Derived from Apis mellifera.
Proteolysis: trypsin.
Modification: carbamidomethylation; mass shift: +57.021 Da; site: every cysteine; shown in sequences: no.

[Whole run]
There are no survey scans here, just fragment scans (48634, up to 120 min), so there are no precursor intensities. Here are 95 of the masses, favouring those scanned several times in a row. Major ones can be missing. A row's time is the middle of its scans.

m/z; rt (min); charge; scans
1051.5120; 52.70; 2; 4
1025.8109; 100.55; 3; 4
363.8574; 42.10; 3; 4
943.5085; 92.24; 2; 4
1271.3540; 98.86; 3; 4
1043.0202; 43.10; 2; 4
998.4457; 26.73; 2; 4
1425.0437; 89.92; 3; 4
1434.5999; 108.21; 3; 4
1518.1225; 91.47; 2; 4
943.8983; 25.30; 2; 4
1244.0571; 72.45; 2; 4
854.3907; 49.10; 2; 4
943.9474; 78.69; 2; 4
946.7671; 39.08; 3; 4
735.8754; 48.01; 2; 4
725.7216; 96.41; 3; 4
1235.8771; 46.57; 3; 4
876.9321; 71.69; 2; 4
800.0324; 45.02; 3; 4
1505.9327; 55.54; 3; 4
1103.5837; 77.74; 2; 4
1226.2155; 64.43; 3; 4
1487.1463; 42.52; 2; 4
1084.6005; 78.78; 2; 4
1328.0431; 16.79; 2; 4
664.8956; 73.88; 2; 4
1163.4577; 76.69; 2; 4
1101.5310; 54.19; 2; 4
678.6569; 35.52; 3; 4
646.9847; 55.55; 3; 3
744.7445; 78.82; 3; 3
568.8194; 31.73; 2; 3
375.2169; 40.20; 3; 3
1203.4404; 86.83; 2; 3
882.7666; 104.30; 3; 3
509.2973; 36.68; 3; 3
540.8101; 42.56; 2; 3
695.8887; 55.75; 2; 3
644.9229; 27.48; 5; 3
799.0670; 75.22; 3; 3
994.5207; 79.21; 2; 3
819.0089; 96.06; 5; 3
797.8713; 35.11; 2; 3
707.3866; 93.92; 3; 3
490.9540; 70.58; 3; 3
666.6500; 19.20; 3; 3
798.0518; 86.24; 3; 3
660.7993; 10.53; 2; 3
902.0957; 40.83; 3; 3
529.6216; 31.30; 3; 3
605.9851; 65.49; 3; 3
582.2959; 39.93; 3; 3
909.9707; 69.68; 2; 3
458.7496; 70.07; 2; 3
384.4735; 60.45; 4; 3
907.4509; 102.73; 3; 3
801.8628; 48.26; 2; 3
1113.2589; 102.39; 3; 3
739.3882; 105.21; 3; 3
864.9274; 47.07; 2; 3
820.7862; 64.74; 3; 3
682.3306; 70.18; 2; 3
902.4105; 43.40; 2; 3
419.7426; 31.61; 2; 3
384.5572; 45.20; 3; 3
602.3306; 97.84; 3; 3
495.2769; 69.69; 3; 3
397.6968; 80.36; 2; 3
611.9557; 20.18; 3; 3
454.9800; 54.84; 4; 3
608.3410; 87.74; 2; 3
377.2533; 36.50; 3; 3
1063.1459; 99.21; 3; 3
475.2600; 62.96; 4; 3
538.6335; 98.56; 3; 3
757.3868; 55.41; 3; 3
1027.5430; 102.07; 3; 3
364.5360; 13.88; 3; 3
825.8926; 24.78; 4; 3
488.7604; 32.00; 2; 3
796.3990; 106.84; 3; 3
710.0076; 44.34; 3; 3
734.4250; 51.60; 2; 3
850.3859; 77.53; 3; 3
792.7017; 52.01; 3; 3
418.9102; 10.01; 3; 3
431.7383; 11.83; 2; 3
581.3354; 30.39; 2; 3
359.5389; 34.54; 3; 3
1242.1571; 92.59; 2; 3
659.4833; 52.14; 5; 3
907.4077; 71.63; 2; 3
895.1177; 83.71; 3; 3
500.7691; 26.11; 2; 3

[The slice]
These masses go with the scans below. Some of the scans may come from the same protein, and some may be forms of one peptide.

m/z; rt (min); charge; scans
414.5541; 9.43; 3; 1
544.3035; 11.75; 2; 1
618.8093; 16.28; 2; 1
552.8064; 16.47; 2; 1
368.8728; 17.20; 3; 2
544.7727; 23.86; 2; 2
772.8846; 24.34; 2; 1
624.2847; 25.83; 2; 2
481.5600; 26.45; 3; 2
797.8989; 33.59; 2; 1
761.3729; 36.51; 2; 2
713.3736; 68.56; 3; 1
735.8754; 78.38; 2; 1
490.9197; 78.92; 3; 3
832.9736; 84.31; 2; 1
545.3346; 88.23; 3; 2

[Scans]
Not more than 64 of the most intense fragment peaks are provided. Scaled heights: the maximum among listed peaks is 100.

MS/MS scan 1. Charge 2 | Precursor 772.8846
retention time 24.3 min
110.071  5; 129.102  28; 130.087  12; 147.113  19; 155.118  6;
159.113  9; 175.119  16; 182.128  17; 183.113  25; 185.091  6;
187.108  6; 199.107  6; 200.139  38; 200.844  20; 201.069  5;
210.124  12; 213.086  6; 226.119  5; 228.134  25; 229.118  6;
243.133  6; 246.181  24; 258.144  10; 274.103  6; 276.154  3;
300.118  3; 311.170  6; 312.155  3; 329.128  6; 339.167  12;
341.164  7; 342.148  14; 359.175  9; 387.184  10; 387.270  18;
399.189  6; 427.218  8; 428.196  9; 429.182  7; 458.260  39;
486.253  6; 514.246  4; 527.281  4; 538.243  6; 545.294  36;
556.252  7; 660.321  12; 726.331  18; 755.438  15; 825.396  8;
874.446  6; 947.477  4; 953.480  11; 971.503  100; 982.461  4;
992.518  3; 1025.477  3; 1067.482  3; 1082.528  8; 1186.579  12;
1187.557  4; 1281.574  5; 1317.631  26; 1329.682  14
Peak assignments:
* 129.102 = y1-H2O
* 130.087 = y1-NH3
* 147.113 = y1
* 185.091 = int(SP)
* 199.107 = int(PT)
* 200.139 = a2
* 210.124 = b2-H2O
* 213.086 = int(PD)
* 226.119 = int(QP)
* 228.134 = b2
* 229.118 = int(LD)
* 246.181 = y2
* 300.118 = int(DSP)
* 312.155 = int(PDV)
* 341.164 = b3-H2O
* 342.148 = b3-NH3
* 359.175 = b3
* 399.189 = int(SPDV)
* 427.218 = int(PTLD)
* 428.196 = b4-H2O
* 429.182 = b4-NH3
* 458.260 = y4
* 486.253 = y9 2+
* 527.281 = y5-H2O
* 545.294 = y5
* 556.252 = b5-H2O
* 660.321 = y6
* 874.446 = y8
* 953.480 = y9-H2O
* 971.503 = y9
* 982.461 = b9-H2O
* 1082.528 = y10-NH3
* 1186.579 = y11
* 1281.574 = b12-H2O
* 1317.631 = y12
Top candidate: QVMSQPTLDSPDVK
Conf.: 0.99

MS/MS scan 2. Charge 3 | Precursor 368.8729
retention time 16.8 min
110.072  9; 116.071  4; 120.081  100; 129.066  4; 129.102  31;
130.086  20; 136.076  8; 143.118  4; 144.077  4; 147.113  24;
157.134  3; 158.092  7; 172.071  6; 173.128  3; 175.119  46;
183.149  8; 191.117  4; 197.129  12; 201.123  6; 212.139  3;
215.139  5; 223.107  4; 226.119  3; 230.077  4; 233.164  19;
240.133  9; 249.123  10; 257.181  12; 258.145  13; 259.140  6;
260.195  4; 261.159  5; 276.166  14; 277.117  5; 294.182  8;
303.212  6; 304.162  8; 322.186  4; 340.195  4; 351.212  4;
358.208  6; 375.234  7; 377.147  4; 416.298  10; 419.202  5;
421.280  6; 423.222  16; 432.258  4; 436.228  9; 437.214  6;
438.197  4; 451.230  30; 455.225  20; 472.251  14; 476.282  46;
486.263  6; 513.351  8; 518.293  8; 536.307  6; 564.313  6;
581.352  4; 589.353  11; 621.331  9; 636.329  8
Peak assignments:
* 120.081 = b2-H2O 2+
* 129.102 = y1-H2O
* 130.086 = y1-NH3
* 147.113 = y1
* 240.133 = b2-NH3
* 258.145 = y2-H2O
* 340.195 = b3-H2O
* 358.208 = b3
* 423.222 = y3
* 455.225 = b4-NH3
* 472.251 = b4
* 518.293 = y4-H2O
* 536.307 = y4
Top candidate: KQTNPLFEK
Conf.: 0.99

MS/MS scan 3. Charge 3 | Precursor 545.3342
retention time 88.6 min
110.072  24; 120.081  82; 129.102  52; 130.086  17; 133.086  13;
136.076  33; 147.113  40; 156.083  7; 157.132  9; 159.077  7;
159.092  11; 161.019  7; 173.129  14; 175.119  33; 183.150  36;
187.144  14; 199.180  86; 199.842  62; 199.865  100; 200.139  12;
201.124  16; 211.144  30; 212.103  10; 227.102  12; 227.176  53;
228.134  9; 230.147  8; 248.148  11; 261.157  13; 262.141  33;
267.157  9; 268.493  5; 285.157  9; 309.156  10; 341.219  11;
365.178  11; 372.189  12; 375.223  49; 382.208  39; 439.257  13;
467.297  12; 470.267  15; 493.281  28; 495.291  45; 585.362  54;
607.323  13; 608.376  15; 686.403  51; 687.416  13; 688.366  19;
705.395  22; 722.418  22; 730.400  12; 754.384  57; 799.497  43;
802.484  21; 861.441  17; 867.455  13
Peak assignments:
* 129.102 = y1-H2O
* 130.086 = y1-NH3
* 147.113 = y1
* 199.180 = a2
* 227.176 = b2
* 262.141 = y2
* 285.157 = int(GLN)
* 341.219 = b3
* 375.223 = y3
* 382.208 = int(LNPG)
* 439.257 = int(PIID)
* 467.297 = a5
* 495.291 = b5
* 585.362 = y5
* 608.376 = b6
* 686.403 = y6
* 705.395 = b7-NH3
* 722.418 = b7
* 799.497 = y7
Top candidate: ILNPGLNILTPIIDK
Conf.: 0.99

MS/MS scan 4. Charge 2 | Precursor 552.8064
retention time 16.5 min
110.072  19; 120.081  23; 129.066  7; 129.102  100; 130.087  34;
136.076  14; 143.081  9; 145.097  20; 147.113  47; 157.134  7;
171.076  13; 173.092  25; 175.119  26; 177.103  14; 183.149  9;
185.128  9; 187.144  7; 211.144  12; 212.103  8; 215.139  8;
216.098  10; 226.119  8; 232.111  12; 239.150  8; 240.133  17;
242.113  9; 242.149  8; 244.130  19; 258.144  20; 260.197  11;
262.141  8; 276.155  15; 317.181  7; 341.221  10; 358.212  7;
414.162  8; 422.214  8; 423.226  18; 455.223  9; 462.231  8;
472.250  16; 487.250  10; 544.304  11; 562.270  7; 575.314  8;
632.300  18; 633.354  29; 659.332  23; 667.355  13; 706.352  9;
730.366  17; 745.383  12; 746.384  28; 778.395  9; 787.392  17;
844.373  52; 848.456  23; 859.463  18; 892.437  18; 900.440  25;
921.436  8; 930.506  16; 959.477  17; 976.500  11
Same neutral mass as scan 2, in a different charge state and at about the same time. Recurring here: that scan's b3, b4, y1 and y3.
Peak assignments:
* 120.081 = Imm-F
* 129.102 = y1-H2O
* 130.087 = y1-NH3
* 147.113 = y1
* 239.150 = b2-H2O
* 240.133 = b2-NH3
* 258.144 = y2-H2O
* 276.155 = y2
* 317.181 = y5 2+
* 358.212 = b3
* 423.226 = y3
* 455.223 = b4-NH3
* 472.250 = b4
* 487.250 = int(PLFE)
* 633.354 = y5
* 730.366 = y6-NH3
* 848.456 = y7
* 959.477 = y8-NH3
* 976.500 = y8
Top candidate: KQTNPLFEK
Conf.: 0.99

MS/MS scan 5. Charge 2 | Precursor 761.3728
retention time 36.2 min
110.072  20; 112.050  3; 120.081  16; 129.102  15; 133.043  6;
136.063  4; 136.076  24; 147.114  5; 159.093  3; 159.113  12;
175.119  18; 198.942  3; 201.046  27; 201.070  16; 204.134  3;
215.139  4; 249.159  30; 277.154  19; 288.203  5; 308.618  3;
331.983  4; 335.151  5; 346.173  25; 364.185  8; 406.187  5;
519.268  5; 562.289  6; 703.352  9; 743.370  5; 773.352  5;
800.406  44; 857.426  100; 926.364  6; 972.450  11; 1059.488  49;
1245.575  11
Peak assignments:
* 133.043 = Imm-C(cam)
* 136.076 = Imm-Y
* 175.119 = y1
* 249.159 = a2
* 277.154 = b2
* 335.151 = y2
* 346.173 = b3-H2O
* 364.185 = b3
* 406.187 = y3
* 519.268 = y4
* 703.352 = y6
* 800.406 = y7
* 857.426 = y8
* 972.450 = y9
* 1059.488 = y10
* 1245.575 = y12
Top candidate: LYSVSDGPPSLACR
Conf.: 0.99

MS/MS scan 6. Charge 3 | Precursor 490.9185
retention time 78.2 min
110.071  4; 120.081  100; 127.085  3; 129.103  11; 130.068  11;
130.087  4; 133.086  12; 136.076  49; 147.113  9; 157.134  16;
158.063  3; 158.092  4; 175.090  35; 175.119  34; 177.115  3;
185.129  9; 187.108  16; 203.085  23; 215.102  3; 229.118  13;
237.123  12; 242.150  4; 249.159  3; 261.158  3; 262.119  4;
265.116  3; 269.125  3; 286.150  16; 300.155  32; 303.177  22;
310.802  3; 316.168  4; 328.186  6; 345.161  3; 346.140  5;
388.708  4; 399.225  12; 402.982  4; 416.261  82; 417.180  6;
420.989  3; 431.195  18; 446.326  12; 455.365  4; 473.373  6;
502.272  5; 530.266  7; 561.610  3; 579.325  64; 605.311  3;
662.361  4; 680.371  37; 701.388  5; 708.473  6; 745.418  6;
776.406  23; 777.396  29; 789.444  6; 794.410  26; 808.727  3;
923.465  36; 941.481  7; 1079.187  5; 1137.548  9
Peak assignments:
* 120.081 = Imm-F
* 136.076 = Imm-Y
* 157.134 = int(AL-CO)
* 158.092 = y1-NH3
* 175.090 = a2
* 175.119 = y1
* 185.129 = int(AL)
* 187.108 = int(DV-CO)
* 203.085 = b2
* 215.102 = int(DV)
* 229.118 = int(LD)
* 237.123 = int(TY-CO)
* 242.150 = int(LQ)
* 262.119 = int(FN)
* 265.116 = int(TY)
* 286.150 = y2-NH3
* 300.155 = int(ALD)
* 303.177 = y2
* 316.168 = b3
* 328.186 = int(LDV)
* 388.708 = y6-H2O 2+
* 399.225 = int(ALDV)
* 416.261 = y3
* 431.195 = b4
* 502.272 = a5
* 530.266 = b5
* 579.325 = y4
* 662.361 = y5-H2O
* 680.371 = y5
* 776.406 = y6-H2O
* 794.410 = y6
* 923.465 = y7-H2O
* 941.481 = y7
Top candidate: MALDVFNTYLQR
Conf.: 0.99

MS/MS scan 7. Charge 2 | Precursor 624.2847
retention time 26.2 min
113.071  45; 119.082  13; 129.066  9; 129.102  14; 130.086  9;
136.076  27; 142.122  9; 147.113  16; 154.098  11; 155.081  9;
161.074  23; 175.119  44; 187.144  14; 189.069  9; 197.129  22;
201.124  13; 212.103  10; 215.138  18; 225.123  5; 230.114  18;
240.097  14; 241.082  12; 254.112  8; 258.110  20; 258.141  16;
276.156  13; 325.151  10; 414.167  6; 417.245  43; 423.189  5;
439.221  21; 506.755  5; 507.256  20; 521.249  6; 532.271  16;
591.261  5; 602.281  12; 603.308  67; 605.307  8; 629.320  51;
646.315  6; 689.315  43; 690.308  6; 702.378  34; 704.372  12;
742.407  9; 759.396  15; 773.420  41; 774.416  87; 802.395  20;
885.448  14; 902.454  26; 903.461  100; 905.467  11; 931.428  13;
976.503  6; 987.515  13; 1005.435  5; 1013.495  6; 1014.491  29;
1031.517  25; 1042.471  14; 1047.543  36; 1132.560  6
Peak assignments:
* 129.102 = y1-H2O
* 130.086 = y1-NH3
* 136.076 = Imm-Y
* 147.113 = y1
* 161.074 = a2
* 189.069 = b2
* 258.141 = y2-H2O
* 276.156 = y2
* 439.221 = y3
* 521.249 = y8-H2O 2+
* 602.281 = y4
* 689.315 = y5
* 802.395 = y6
* 931.428 = y7
* 1042.471 = y8-NH3
Top candidate: GMQEISYYEK
Conf.: 0.99
Another precursor seems to contribute: LTQEAVADLER/2 at m/z 622.83, with y1 175.119, b2 215.138, y3 417.245, y4 532.271, y5 603.308, y6 702.378, y7 773.420, y8 902.454

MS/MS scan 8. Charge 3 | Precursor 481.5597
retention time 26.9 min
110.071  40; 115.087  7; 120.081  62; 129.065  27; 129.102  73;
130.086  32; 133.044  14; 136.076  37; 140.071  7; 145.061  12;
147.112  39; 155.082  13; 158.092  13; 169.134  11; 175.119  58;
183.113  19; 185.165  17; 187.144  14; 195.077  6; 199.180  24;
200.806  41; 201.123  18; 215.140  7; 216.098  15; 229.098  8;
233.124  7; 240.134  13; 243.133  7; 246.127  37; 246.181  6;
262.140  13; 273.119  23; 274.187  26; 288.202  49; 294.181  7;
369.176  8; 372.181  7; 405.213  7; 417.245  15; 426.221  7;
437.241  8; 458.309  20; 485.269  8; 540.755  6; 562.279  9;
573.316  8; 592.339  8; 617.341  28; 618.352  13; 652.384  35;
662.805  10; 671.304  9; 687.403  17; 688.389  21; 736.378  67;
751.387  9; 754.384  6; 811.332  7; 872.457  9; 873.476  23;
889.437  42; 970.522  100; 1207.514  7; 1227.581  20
Peak assignments:
* 120.081 = Imm-F
* 136.076 = Imm-Y
* 158.092 = y1-NH3
* 175.119 = y1
* 216.098 = b2
* 288.202 = y2
* 417.245 = y3
* 426.221 = y6 2+
* 540.755 = y8 2+
* 662.805 = y10-NH3 2+
* 671.304 = y10 2+
* 1227.581 = y9
Top candidate: TNFNDRYDEIR
Conf.: 0.99

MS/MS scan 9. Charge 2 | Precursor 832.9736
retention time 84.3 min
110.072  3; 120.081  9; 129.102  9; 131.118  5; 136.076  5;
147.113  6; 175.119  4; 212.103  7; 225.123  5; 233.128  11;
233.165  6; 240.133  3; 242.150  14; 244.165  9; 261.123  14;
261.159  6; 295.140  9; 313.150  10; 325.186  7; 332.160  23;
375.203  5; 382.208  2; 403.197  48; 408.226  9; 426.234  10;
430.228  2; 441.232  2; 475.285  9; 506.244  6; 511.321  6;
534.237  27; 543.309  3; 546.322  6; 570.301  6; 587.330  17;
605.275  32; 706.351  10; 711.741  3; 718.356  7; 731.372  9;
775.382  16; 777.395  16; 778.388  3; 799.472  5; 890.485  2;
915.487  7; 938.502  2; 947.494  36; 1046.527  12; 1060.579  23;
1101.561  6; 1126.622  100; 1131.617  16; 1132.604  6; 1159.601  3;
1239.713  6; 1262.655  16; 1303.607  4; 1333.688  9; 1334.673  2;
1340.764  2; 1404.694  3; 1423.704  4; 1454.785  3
Peak assignments:
* 120.081 = Imm-F
* 175.119 = y1
* 295.140 = int(PNT-H2O)
* 313.150 = int(PNT)
* 325.186 = b3
* 408.226 = b4-H2O
* 426.234 = b4
* 441.232 = int(LPTE)
* 570.301 = y5-NH3
* 587.330 = y5
* 799.472 = y7
* 1126.622 = y10
* 1239.713 = y11
* 1340.764 = y12
* 1454.785 = y13
Top candidate: IPNTLPTELVPPAFR
Conf.: 0.99

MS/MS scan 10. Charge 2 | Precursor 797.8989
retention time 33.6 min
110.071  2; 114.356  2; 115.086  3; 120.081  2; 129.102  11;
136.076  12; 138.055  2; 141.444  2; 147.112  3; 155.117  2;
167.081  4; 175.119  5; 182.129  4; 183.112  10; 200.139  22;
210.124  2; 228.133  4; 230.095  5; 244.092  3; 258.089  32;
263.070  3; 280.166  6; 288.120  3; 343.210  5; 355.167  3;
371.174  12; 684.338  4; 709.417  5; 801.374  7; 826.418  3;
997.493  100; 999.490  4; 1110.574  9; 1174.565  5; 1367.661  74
Peak assignments:
* 175.119 = y1
* 200.139 = a2
* 210.124 = b2-H2O
* 228.133 = b2
* 230.095 = int(PC-CO)
* 258.089 = int(PC)
* 343.210 = y3
* 371.174 = int(PCL)
* 684.338 = y12 2+
* 801.374 = y7
* 997.493 = y9
* 1110.574 = y10
* 1367.661 = y12
Top candidate: QVPCLPVAEEEPAR
Conf.: 0.90

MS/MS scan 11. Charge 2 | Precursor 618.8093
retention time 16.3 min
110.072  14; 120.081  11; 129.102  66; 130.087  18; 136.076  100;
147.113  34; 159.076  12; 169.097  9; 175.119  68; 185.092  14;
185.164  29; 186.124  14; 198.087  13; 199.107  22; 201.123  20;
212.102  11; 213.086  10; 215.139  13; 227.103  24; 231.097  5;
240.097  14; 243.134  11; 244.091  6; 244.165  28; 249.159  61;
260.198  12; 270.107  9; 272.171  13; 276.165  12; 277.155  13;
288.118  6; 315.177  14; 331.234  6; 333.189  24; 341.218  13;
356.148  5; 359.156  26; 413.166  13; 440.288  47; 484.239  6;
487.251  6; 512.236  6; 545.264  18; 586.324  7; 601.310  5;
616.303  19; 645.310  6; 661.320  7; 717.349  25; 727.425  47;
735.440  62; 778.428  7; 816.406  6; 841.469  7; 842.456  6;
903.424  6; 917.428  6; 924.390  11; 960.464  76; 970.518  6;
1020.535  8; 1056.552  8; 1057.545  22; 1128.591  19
Peak assignments:
* 129.102 = y1-H2O
* 130.087 = y1-NH3
* 136.076 = Imm-Y
* 147.113 = y1
* 244.165 = y2
* 249.159 = a2
* 277.155 = b2
* 487.251 = y4
* 586.324 = y5
* 816.406 = y7
* 960.464 = y9
Top candidate: YLGSTEVDQPK
Conf.: 0.99

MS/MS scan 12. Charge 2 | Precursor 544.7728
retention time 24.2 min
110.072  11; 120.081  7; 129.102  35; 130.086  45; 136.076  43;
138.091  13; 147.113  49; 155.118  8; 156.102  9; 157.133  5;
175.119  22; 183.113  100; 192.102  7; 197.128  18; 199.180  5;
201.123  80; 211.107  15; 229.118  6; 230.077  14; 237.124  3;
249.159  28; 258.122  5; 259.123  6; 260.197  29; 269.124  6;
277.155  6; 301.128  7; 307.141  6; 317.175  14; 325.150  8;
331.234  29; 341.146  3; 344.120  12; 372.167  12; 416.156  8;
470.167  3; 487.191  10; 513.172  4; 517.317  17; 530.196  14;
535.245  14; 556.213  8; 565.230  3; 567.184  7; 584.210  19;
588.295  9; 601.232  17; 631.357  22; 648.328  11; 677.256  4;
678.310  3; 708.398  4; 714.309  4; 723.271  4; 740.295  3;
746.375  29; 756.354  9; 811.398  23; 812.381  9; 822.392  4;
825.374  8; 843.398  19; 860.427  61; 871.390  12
Peak assignments:
* 129.102 = y1-H2O
* 130.086 = y1-NH3
* 147.113 = y1
* 201.123 = a2
* 211.107 = b2-H2O
* 229.118 = b2
* 230.077 = int(ND)
* 258.122 = int(WA)
* 260.197 = y2
* 301.128 = int(NW)
* 325.150 = b3-H2O
* 331.234 = y3
* 344.120 = int(NDN)
* 372.167 = int(NWA)
* 416.156 = int(DNW)
* 487.191 = int(DNWA)
* 517.317 = y4
* 530.196 = int(NDNW)
* 631.357 = y5
* 740.295 = b6-H2O
* 843.398 = y7-NH3
* 860.427 = y7
Top candidate: EVNDNWAIK
Conf.: 0.99

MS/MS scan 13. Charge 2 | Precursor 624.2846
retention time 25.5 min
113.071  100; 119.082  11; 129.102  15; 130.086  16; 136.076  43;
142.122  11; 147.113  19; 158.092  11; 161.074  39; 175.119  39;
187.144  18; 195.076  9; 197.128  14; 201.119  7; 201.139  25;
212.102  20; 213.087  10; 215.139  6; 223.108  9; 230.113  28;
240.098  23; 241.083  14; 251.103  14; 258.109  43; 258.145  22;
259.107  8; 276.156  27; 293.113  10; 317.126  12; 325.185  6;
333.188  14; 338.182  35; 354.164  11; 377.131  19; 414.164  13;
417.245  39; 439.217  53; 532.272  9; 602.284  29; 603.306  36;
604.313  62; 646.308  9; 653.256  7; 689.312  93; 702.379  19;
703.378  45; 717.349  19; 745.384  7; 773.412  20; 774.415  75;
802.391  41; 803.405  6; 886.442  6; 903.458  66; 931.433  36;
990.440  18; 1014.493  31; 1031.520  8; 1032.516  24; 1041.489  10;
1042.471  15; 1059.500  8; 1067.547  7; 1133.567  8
The same precursor as scan 7. The peaks in common include scan 7's y1, y2, y3, y4, y5, y6 and y7.
Peak assignments:
* 129.102 = y1-H2O
* 130.086 = y1-NH3
* 136.076 = Imm-Y
* 147.113 = y1
* 161.074 = a2
* 258.145 = y2-H2O
* 276.156 = y2
* 317.126 = b3
* 414.164 = int(SYY)
* 439.217 = y3
* 602.284 = y4
* 689.312 = y5
* 802.391 = y6
* 931.433 = y7
* 1041.489 = y8-H2O
* 1042.471 = y8-NH3
* 1059.500 = y8
Top candidate: GMQEISYYEK
Conf.: 0.99
Another precursor seems to contribute: LTQEAVADLER/2 at m/z 622.83, with y1 175.119, b2 215.139, y3 417.245, y4 532.272, y5 603.306, y6 702.379, y7 773.412

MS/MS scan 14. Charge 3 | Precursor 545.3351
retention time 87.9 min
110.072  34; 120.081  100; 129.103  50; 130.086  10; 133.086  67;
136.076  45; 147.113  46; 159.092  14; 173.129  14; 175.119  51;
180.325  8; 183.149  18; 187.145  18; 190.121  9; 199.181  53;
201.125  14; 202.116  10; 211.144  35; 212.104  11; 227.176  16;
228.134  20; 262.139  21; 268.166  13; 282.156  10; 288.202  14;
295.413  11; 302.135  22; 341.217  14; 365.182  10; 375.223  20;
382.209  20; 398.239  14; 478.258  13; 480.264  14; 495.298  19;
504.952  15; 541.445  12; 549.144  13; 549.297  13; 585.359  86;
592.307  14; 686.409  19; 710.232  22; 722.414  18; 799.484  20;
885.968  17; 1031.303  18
Same precursor as scan 3. Shared peaks include scan 3's b5, b7, y1, y2, y3, y5, y6 and y7.
Peak assignments:
* 129.103 = y1-H2O
* 130.086 = y1-NH3
* 147.113 = y1
* 199.181 = a2
* 227.176 = b2
* 262.139 = y2
* 268.166 = int(PGL)
* 341.217 = b3
* 375.223 = y3
* 382.209 = int(LNPG)
* 398.239 = int(GLNI)
* 478.258 = b5-NH3
* 495.298 = b5
* 585.359 = y5
* 686.409 = y6
* 722.414 = b7
* 799.484 = y7
Top candidate: ILNPGLNILTPIIDK
Conf.: 0.99

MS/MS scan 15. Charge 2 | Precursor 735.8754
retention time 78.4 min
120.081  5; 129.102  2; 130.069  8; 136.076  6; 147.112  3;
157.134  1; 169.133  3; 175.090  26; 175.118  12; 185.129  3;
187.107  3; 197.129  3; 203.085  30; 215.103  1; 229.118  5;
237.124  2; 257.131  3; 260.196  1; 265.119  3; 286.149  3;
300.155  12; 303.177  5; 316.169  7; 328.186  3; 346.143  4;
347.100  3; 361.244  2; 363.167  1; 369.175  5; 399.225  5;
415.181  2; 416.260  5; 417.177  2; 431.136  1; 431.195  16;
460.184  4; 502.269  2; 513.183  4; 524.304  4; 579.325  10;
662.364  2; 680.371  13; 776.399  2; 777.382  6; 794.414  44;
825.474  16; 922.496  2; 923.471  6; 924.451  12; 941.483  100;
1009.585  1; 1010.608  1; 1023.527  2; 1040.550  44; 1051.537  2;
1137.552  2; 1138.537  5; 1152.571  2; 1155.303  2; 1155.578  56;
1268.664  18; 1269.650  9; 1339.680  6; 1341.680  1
The same neutral mass as scan 6, in a different charge state and at about the same time. The peaks in common include that scan's b4, y1, y2, y3, y4, y5, y6 and y7.
Peak assignments:
* 120.081 = Imm-F
* 136.076 = Imm-Y
* 157.134 = int(AL-CO)
* 175.090 = a2
* 175.118 = y1
* 185.129 = int(AL)
* 187.107 = int(DV-CO)
* 203.085 = b2
* 215.103 = int(DV)
* 229.118 = int(LD)
* 237.124 = int(TY-CO)
* 265.119 = int(TY)
* 286.149 = y2-NH3
* 300.155 = int(ALD)
* 303.177 = y2
* 316.169 = b3
* 328.186 = int(LDV)
* 363.167 = int(FNT)
* 399.225 = int(ALDV)
* 416.260 = y3
* 431.195 = b4
* 579.325 = y4
* 662.364 = y5-H2O
* 680.371 = y5
* 776.399 = y6-H2O
* 777.382 = y6-NH3
* 794.414 = y6
* 923.471 = y7-H2O
* 924.451 = y7-NH3
* 941.483 = y7
* 1023.527 = y8-NH3
* 1040.550 = y8
* 1155.578 = y9
* 1268.664 = y10
Top candidate: MALDVFNTYLQR
Conf.: 0.99

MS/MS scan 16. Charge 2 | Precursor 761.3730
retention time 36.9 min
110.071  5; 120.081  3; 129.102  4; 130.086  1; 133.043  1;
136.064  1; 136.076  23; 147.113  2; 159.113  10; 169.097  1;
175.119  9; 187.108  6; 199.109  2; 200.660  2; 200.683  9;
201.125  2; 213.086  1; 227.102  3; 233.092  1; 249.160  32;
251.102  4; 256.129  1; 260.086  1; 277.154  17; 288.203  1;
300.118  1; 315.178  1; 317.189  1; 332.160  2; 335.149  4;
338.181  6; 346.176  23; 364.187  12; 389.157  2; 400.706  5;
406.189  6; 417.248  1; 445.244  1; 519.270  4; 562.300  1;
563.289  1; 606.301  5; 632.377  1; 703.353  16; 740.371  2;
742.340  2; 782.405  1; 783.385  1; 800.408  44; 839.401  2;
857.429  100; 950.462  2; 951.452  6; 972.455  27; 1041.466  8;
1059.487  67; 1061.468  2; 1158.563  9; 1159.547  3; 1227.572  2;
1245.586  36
Same precursor as scan 5. Recurring here: scan 5's y3, y4, y6, y7, y8, y9, y10 and y12.
Peak assignments:
* 133.043 = Imm-C(cam)
* 136.076 = Imm-Y
* 159.113 = int(SV-CO)
* 169.097 = int(SV-H2O)
* 175.119 = y1
* 187.108 = int(SV)
* 201.125 = int(SL)
* 233.092 = int(YS-H2O)
* 249.160 = a2
* 251.102 = int(YS)
* 260.086 = int(SDG)
* 277.154 = b2
* 335.149 = y2
* 346.176 = b3-H2O
* 364.187 = b3
* 389.157 = y3-NH3
* 400.706 = y7 2+
* 406.189 = y3
* 445.244 = b4-H2O
* 519.270 = y4
* 606.301 = y5
* 703.353 = y6
* 783.385 = y7-NH3
* 800.408 = y7
* 857.429 = y8
* 972.455 = y9
* 1059.487 = y10
* 1158.563 = y11
* 1227.572 = y12-H2O
* 1245.586 = y12
Top candidate: LYSVSDGPPSLACR
Conf.: 0.99

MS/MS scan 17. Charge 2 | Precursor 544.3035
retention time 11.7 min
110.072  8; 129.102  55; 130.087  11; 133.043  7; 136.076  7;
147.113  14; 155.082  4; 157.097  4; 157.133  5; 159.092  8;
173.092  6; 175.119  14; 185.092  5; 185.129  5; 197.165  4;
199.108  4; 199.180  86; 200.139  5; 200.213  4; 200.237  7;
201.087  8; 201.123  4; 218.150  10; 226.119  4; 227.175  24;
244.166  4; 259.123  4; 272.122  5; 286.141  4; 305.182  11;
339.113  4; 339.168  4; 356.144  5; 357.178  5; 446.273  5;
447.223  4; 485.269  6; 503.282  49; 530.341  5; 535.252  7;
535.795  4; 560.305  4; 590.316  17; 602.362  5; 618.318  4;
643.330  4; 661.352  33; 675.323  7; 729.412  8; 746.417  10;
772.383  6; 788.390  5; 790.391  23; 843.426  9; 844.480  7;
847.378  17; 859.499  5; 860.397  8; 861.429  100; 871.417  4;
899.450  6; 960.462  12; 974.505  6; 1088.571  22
Peak assignments:
* 129.102 = y1-H2O
* 130.087 = y1-NH3
* 147.113 = y1
* 157.097 = int(SP-CO)
* 157.133 = int(IA-CO)
* 173.092 = int(AE-CO)
* 185.092 = int(SP)
* 185.129 = int(IA)
* 199.108 = int(PT)
* 199.180 = a2
* 200.139 = y2-H2O
* 201.087 = int(AE)
* 201.123 = y2-NH3
* 218.150 = y2
* 227.175 = b2
* 272.122 = int(AEA)
* 286.141 = int(SPT)
* 305.182 = y3
* 357.178 = int(ASPT)
* 485.269 = y5-H2O
* 503.282 = y5
* 535.795 = prec-NH3 2+
* 590.316 = y6
* 661.352 = y7
* 772.383 = y8-H2O
* 790.391 = y8
* 843.426 = y9-H2O
* 861.429 = y9
* 974.505 = y10
Top candidate: LIAEASPTSAK
Conf.: 0.99
Another precursor seems to contribute: KLGDDLNDAK/2 at m/z 544.78, with y5 560.305, y8 847.378, b8 871.417, y9 960.462

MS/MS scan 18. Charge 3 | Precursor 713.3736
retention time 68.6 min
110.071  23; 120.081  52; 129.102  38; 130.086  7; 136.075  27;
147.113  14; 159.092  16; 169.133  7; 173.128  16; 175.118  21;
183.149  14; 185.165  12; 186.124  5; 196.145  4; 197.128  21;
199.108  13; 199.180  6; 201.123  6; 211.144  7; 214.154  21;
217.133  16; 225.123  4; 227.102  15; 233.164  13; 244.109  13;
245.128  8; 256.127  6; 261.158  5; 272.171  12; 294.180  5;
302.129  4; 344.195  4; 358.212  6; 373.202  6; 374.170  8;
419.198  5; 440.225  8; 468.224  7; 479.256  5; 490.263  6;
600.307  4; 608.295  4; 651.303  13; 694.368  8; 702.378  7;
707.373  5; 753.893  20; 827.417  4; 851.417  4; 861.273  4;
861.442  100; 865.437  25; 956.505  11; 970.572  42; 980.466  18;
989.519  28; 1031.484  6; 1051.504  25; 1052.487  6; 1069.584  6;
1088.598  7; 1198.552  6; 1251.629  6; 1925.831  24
Peak assignments:
* 120.081 = Imm-F
* 136.075 = Imm-Y
* 159.092 = Imm-W
* 175.118 = y1
* 214.154 = a2
* 225.123 = b2-NH3
* 256.127 = int(PAS)
* 468.224 = b4-NH3
* 651.303 = y6
* 707.373 = prec-H2O 3+
* 753.893 = y14 2+
* 827.417 = y15 2+
* 861.442 = y8
* 989.519 = y9
* 1088.598 = y10
Top candidate: QIGWFPASYVKPLTSSSNR
Conf.: 0.90

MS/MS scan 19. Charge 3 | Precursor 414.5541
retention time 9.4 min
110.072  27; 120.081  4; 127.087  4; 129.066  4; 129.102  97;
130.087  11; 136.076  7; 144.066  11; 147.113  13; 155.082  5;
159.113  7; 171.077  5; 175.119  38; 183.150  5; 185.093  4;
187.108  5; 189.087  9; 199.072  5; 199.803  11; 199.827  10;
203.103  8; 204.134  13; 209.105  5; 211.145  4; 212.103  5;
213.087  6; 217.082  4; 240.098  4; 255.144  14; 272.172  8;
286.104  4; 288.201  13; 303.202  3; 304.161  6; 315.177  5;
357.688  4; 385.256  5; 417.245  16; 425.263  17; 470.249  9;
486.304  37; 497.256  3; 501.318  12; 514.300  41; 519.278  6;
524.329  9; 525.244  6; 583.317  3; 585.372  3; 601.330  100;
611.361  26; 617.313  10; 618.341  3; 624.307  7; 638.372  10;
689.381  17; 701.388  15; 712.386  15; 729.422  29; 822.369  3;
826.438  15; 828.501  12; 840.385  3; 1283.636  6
Peak assignments:
* 175.119 = y1
* 185.093 = b3-NH3 2+
* 240.098 = b2-H2O
* 304.161 = y2
* 417.245 = y3
* 514.300 = y4
* 583.317 = y5-H2O
* 601.330 = y5
Top candidate: QEKPGTSPLER
Conf.: 0.95
Another precursor seems to contribute: VSGTAHAVSEVGK/3 at m/z 414.55, with y1 147.113, b2 187.108, y2 204.134, y3 303.202, y5 519.278, b7 624.307, y7 689.381, y8 826.438

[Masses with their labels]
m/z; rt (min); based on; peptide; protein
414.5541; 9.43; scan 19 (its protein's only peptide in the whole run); QEKPGTSPLER; Plexin domain-containing protein 2 isoform X1 (A0A7M7GPP4) (rests on one peptide)
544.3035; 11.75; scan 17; LIAEASPTSAK; NADH dehydrogenase [ubiquinone] iron-sulfur protein 6, mitochondrial (A0A7M7R9S1)
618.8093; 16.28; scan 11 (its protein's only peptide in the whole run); YLGSTEVDQPK; PTB domain-containing engulfment adapter protein 1 (A0A7M7R2H6) (rests on one peptide)
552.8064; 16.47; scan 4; KQTNPLFEK; 60S ribosomal protein L7a (A0A7M7R3Q8)
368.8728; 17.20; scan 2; KQTNPLFEK; 60S ribosomal protein L7a (A0A7M7R3Q8)
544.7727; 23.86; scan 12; EVNDNWAIK; NADH dehydrogenase [ubiquinone] iron-sulfur protein 6, mitochondrial (A0A7M7R9S1)
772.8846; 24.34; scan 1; QVMSQPTLDSPDVK; Stomatin-like protein 2, mitochondrial (A0A7M7R666)
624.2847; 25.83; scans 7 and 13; GMQEISYYEK; Glutathione S-transferase 1-1 (A0A7M7L334)
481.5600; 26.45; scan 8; TNFNDRYDEIR; 60S ribosomal protein L7a (A0A7M7R3Q8)
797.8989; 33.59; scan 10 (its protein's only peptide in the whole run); QVPCLPVAEEEPAR; Zinc finger MYND domain-containing protein 11 isoform X1 (A0A7M7R3I0) (rests on one peptide)
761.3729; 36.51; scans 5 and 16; LYSVSDGPPSLACR; Glutathione S-transferase 1-1 (A0A7M7L334)
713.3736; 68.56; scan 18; QIGWFPASYVKPLTSSSNR; Intersectin-1 isoform X1 (A0A7M7SRC7)
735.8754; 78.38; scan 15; MALDVFNTYLQR; Glutathione S-transferase 1-1 (A0A7M7L334)
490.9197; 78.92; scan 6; MALDVFNTYLQR; Glutathione S-transferase 1-1 (A0A7M7L334)
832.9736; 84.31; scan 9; IPNTLPTELVPPAFR; Intersectin-1 isoform X1 (A0A7M7SRC7)
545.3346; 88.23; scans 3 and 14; ILNPGLNILTPIIDK; Stomatin-like protein 2, mitochondrial (A0A7M7R666)

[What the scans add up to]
- Scans 1, 3 and 14: 2 peptides of Stomatin-like protein 2, mitochondrial (LOC412323, A0A7M7R666). These scans cover residues 82-96 and 342-355 of its 394 residues.
- Scans 2, 4 and 8: 2 peptides of 60S ribosomal protein L7a (409528, A0A7M7R3Q8). These scans cover residues 28-36 and 226-236 of its 268 residues.
- Scans 5, 6, 7, 13, 15 and 16: 3 peptides of Glutathione S-transferase 1-1 (LOC725942, A0A7M7L334). These scans cover residues 3-16, 132-143 and 202-211 of its 231 residues.
- Scans 9 and 18: 2 peptides of Intersectin-1 isoform X1 (LOC409554, A0A7M7SRC7). These scans cover residues 511-525 and 1257-1275 of its 1883 residues.
- Scans 12 and 17: 2 peptides of NADH dehydrogenase [ubiquinone] iron-sulfur protein 6, mitochondrial (412328, A0A7M7R9S1). These scans cover residues 63-82 of its 124 residues.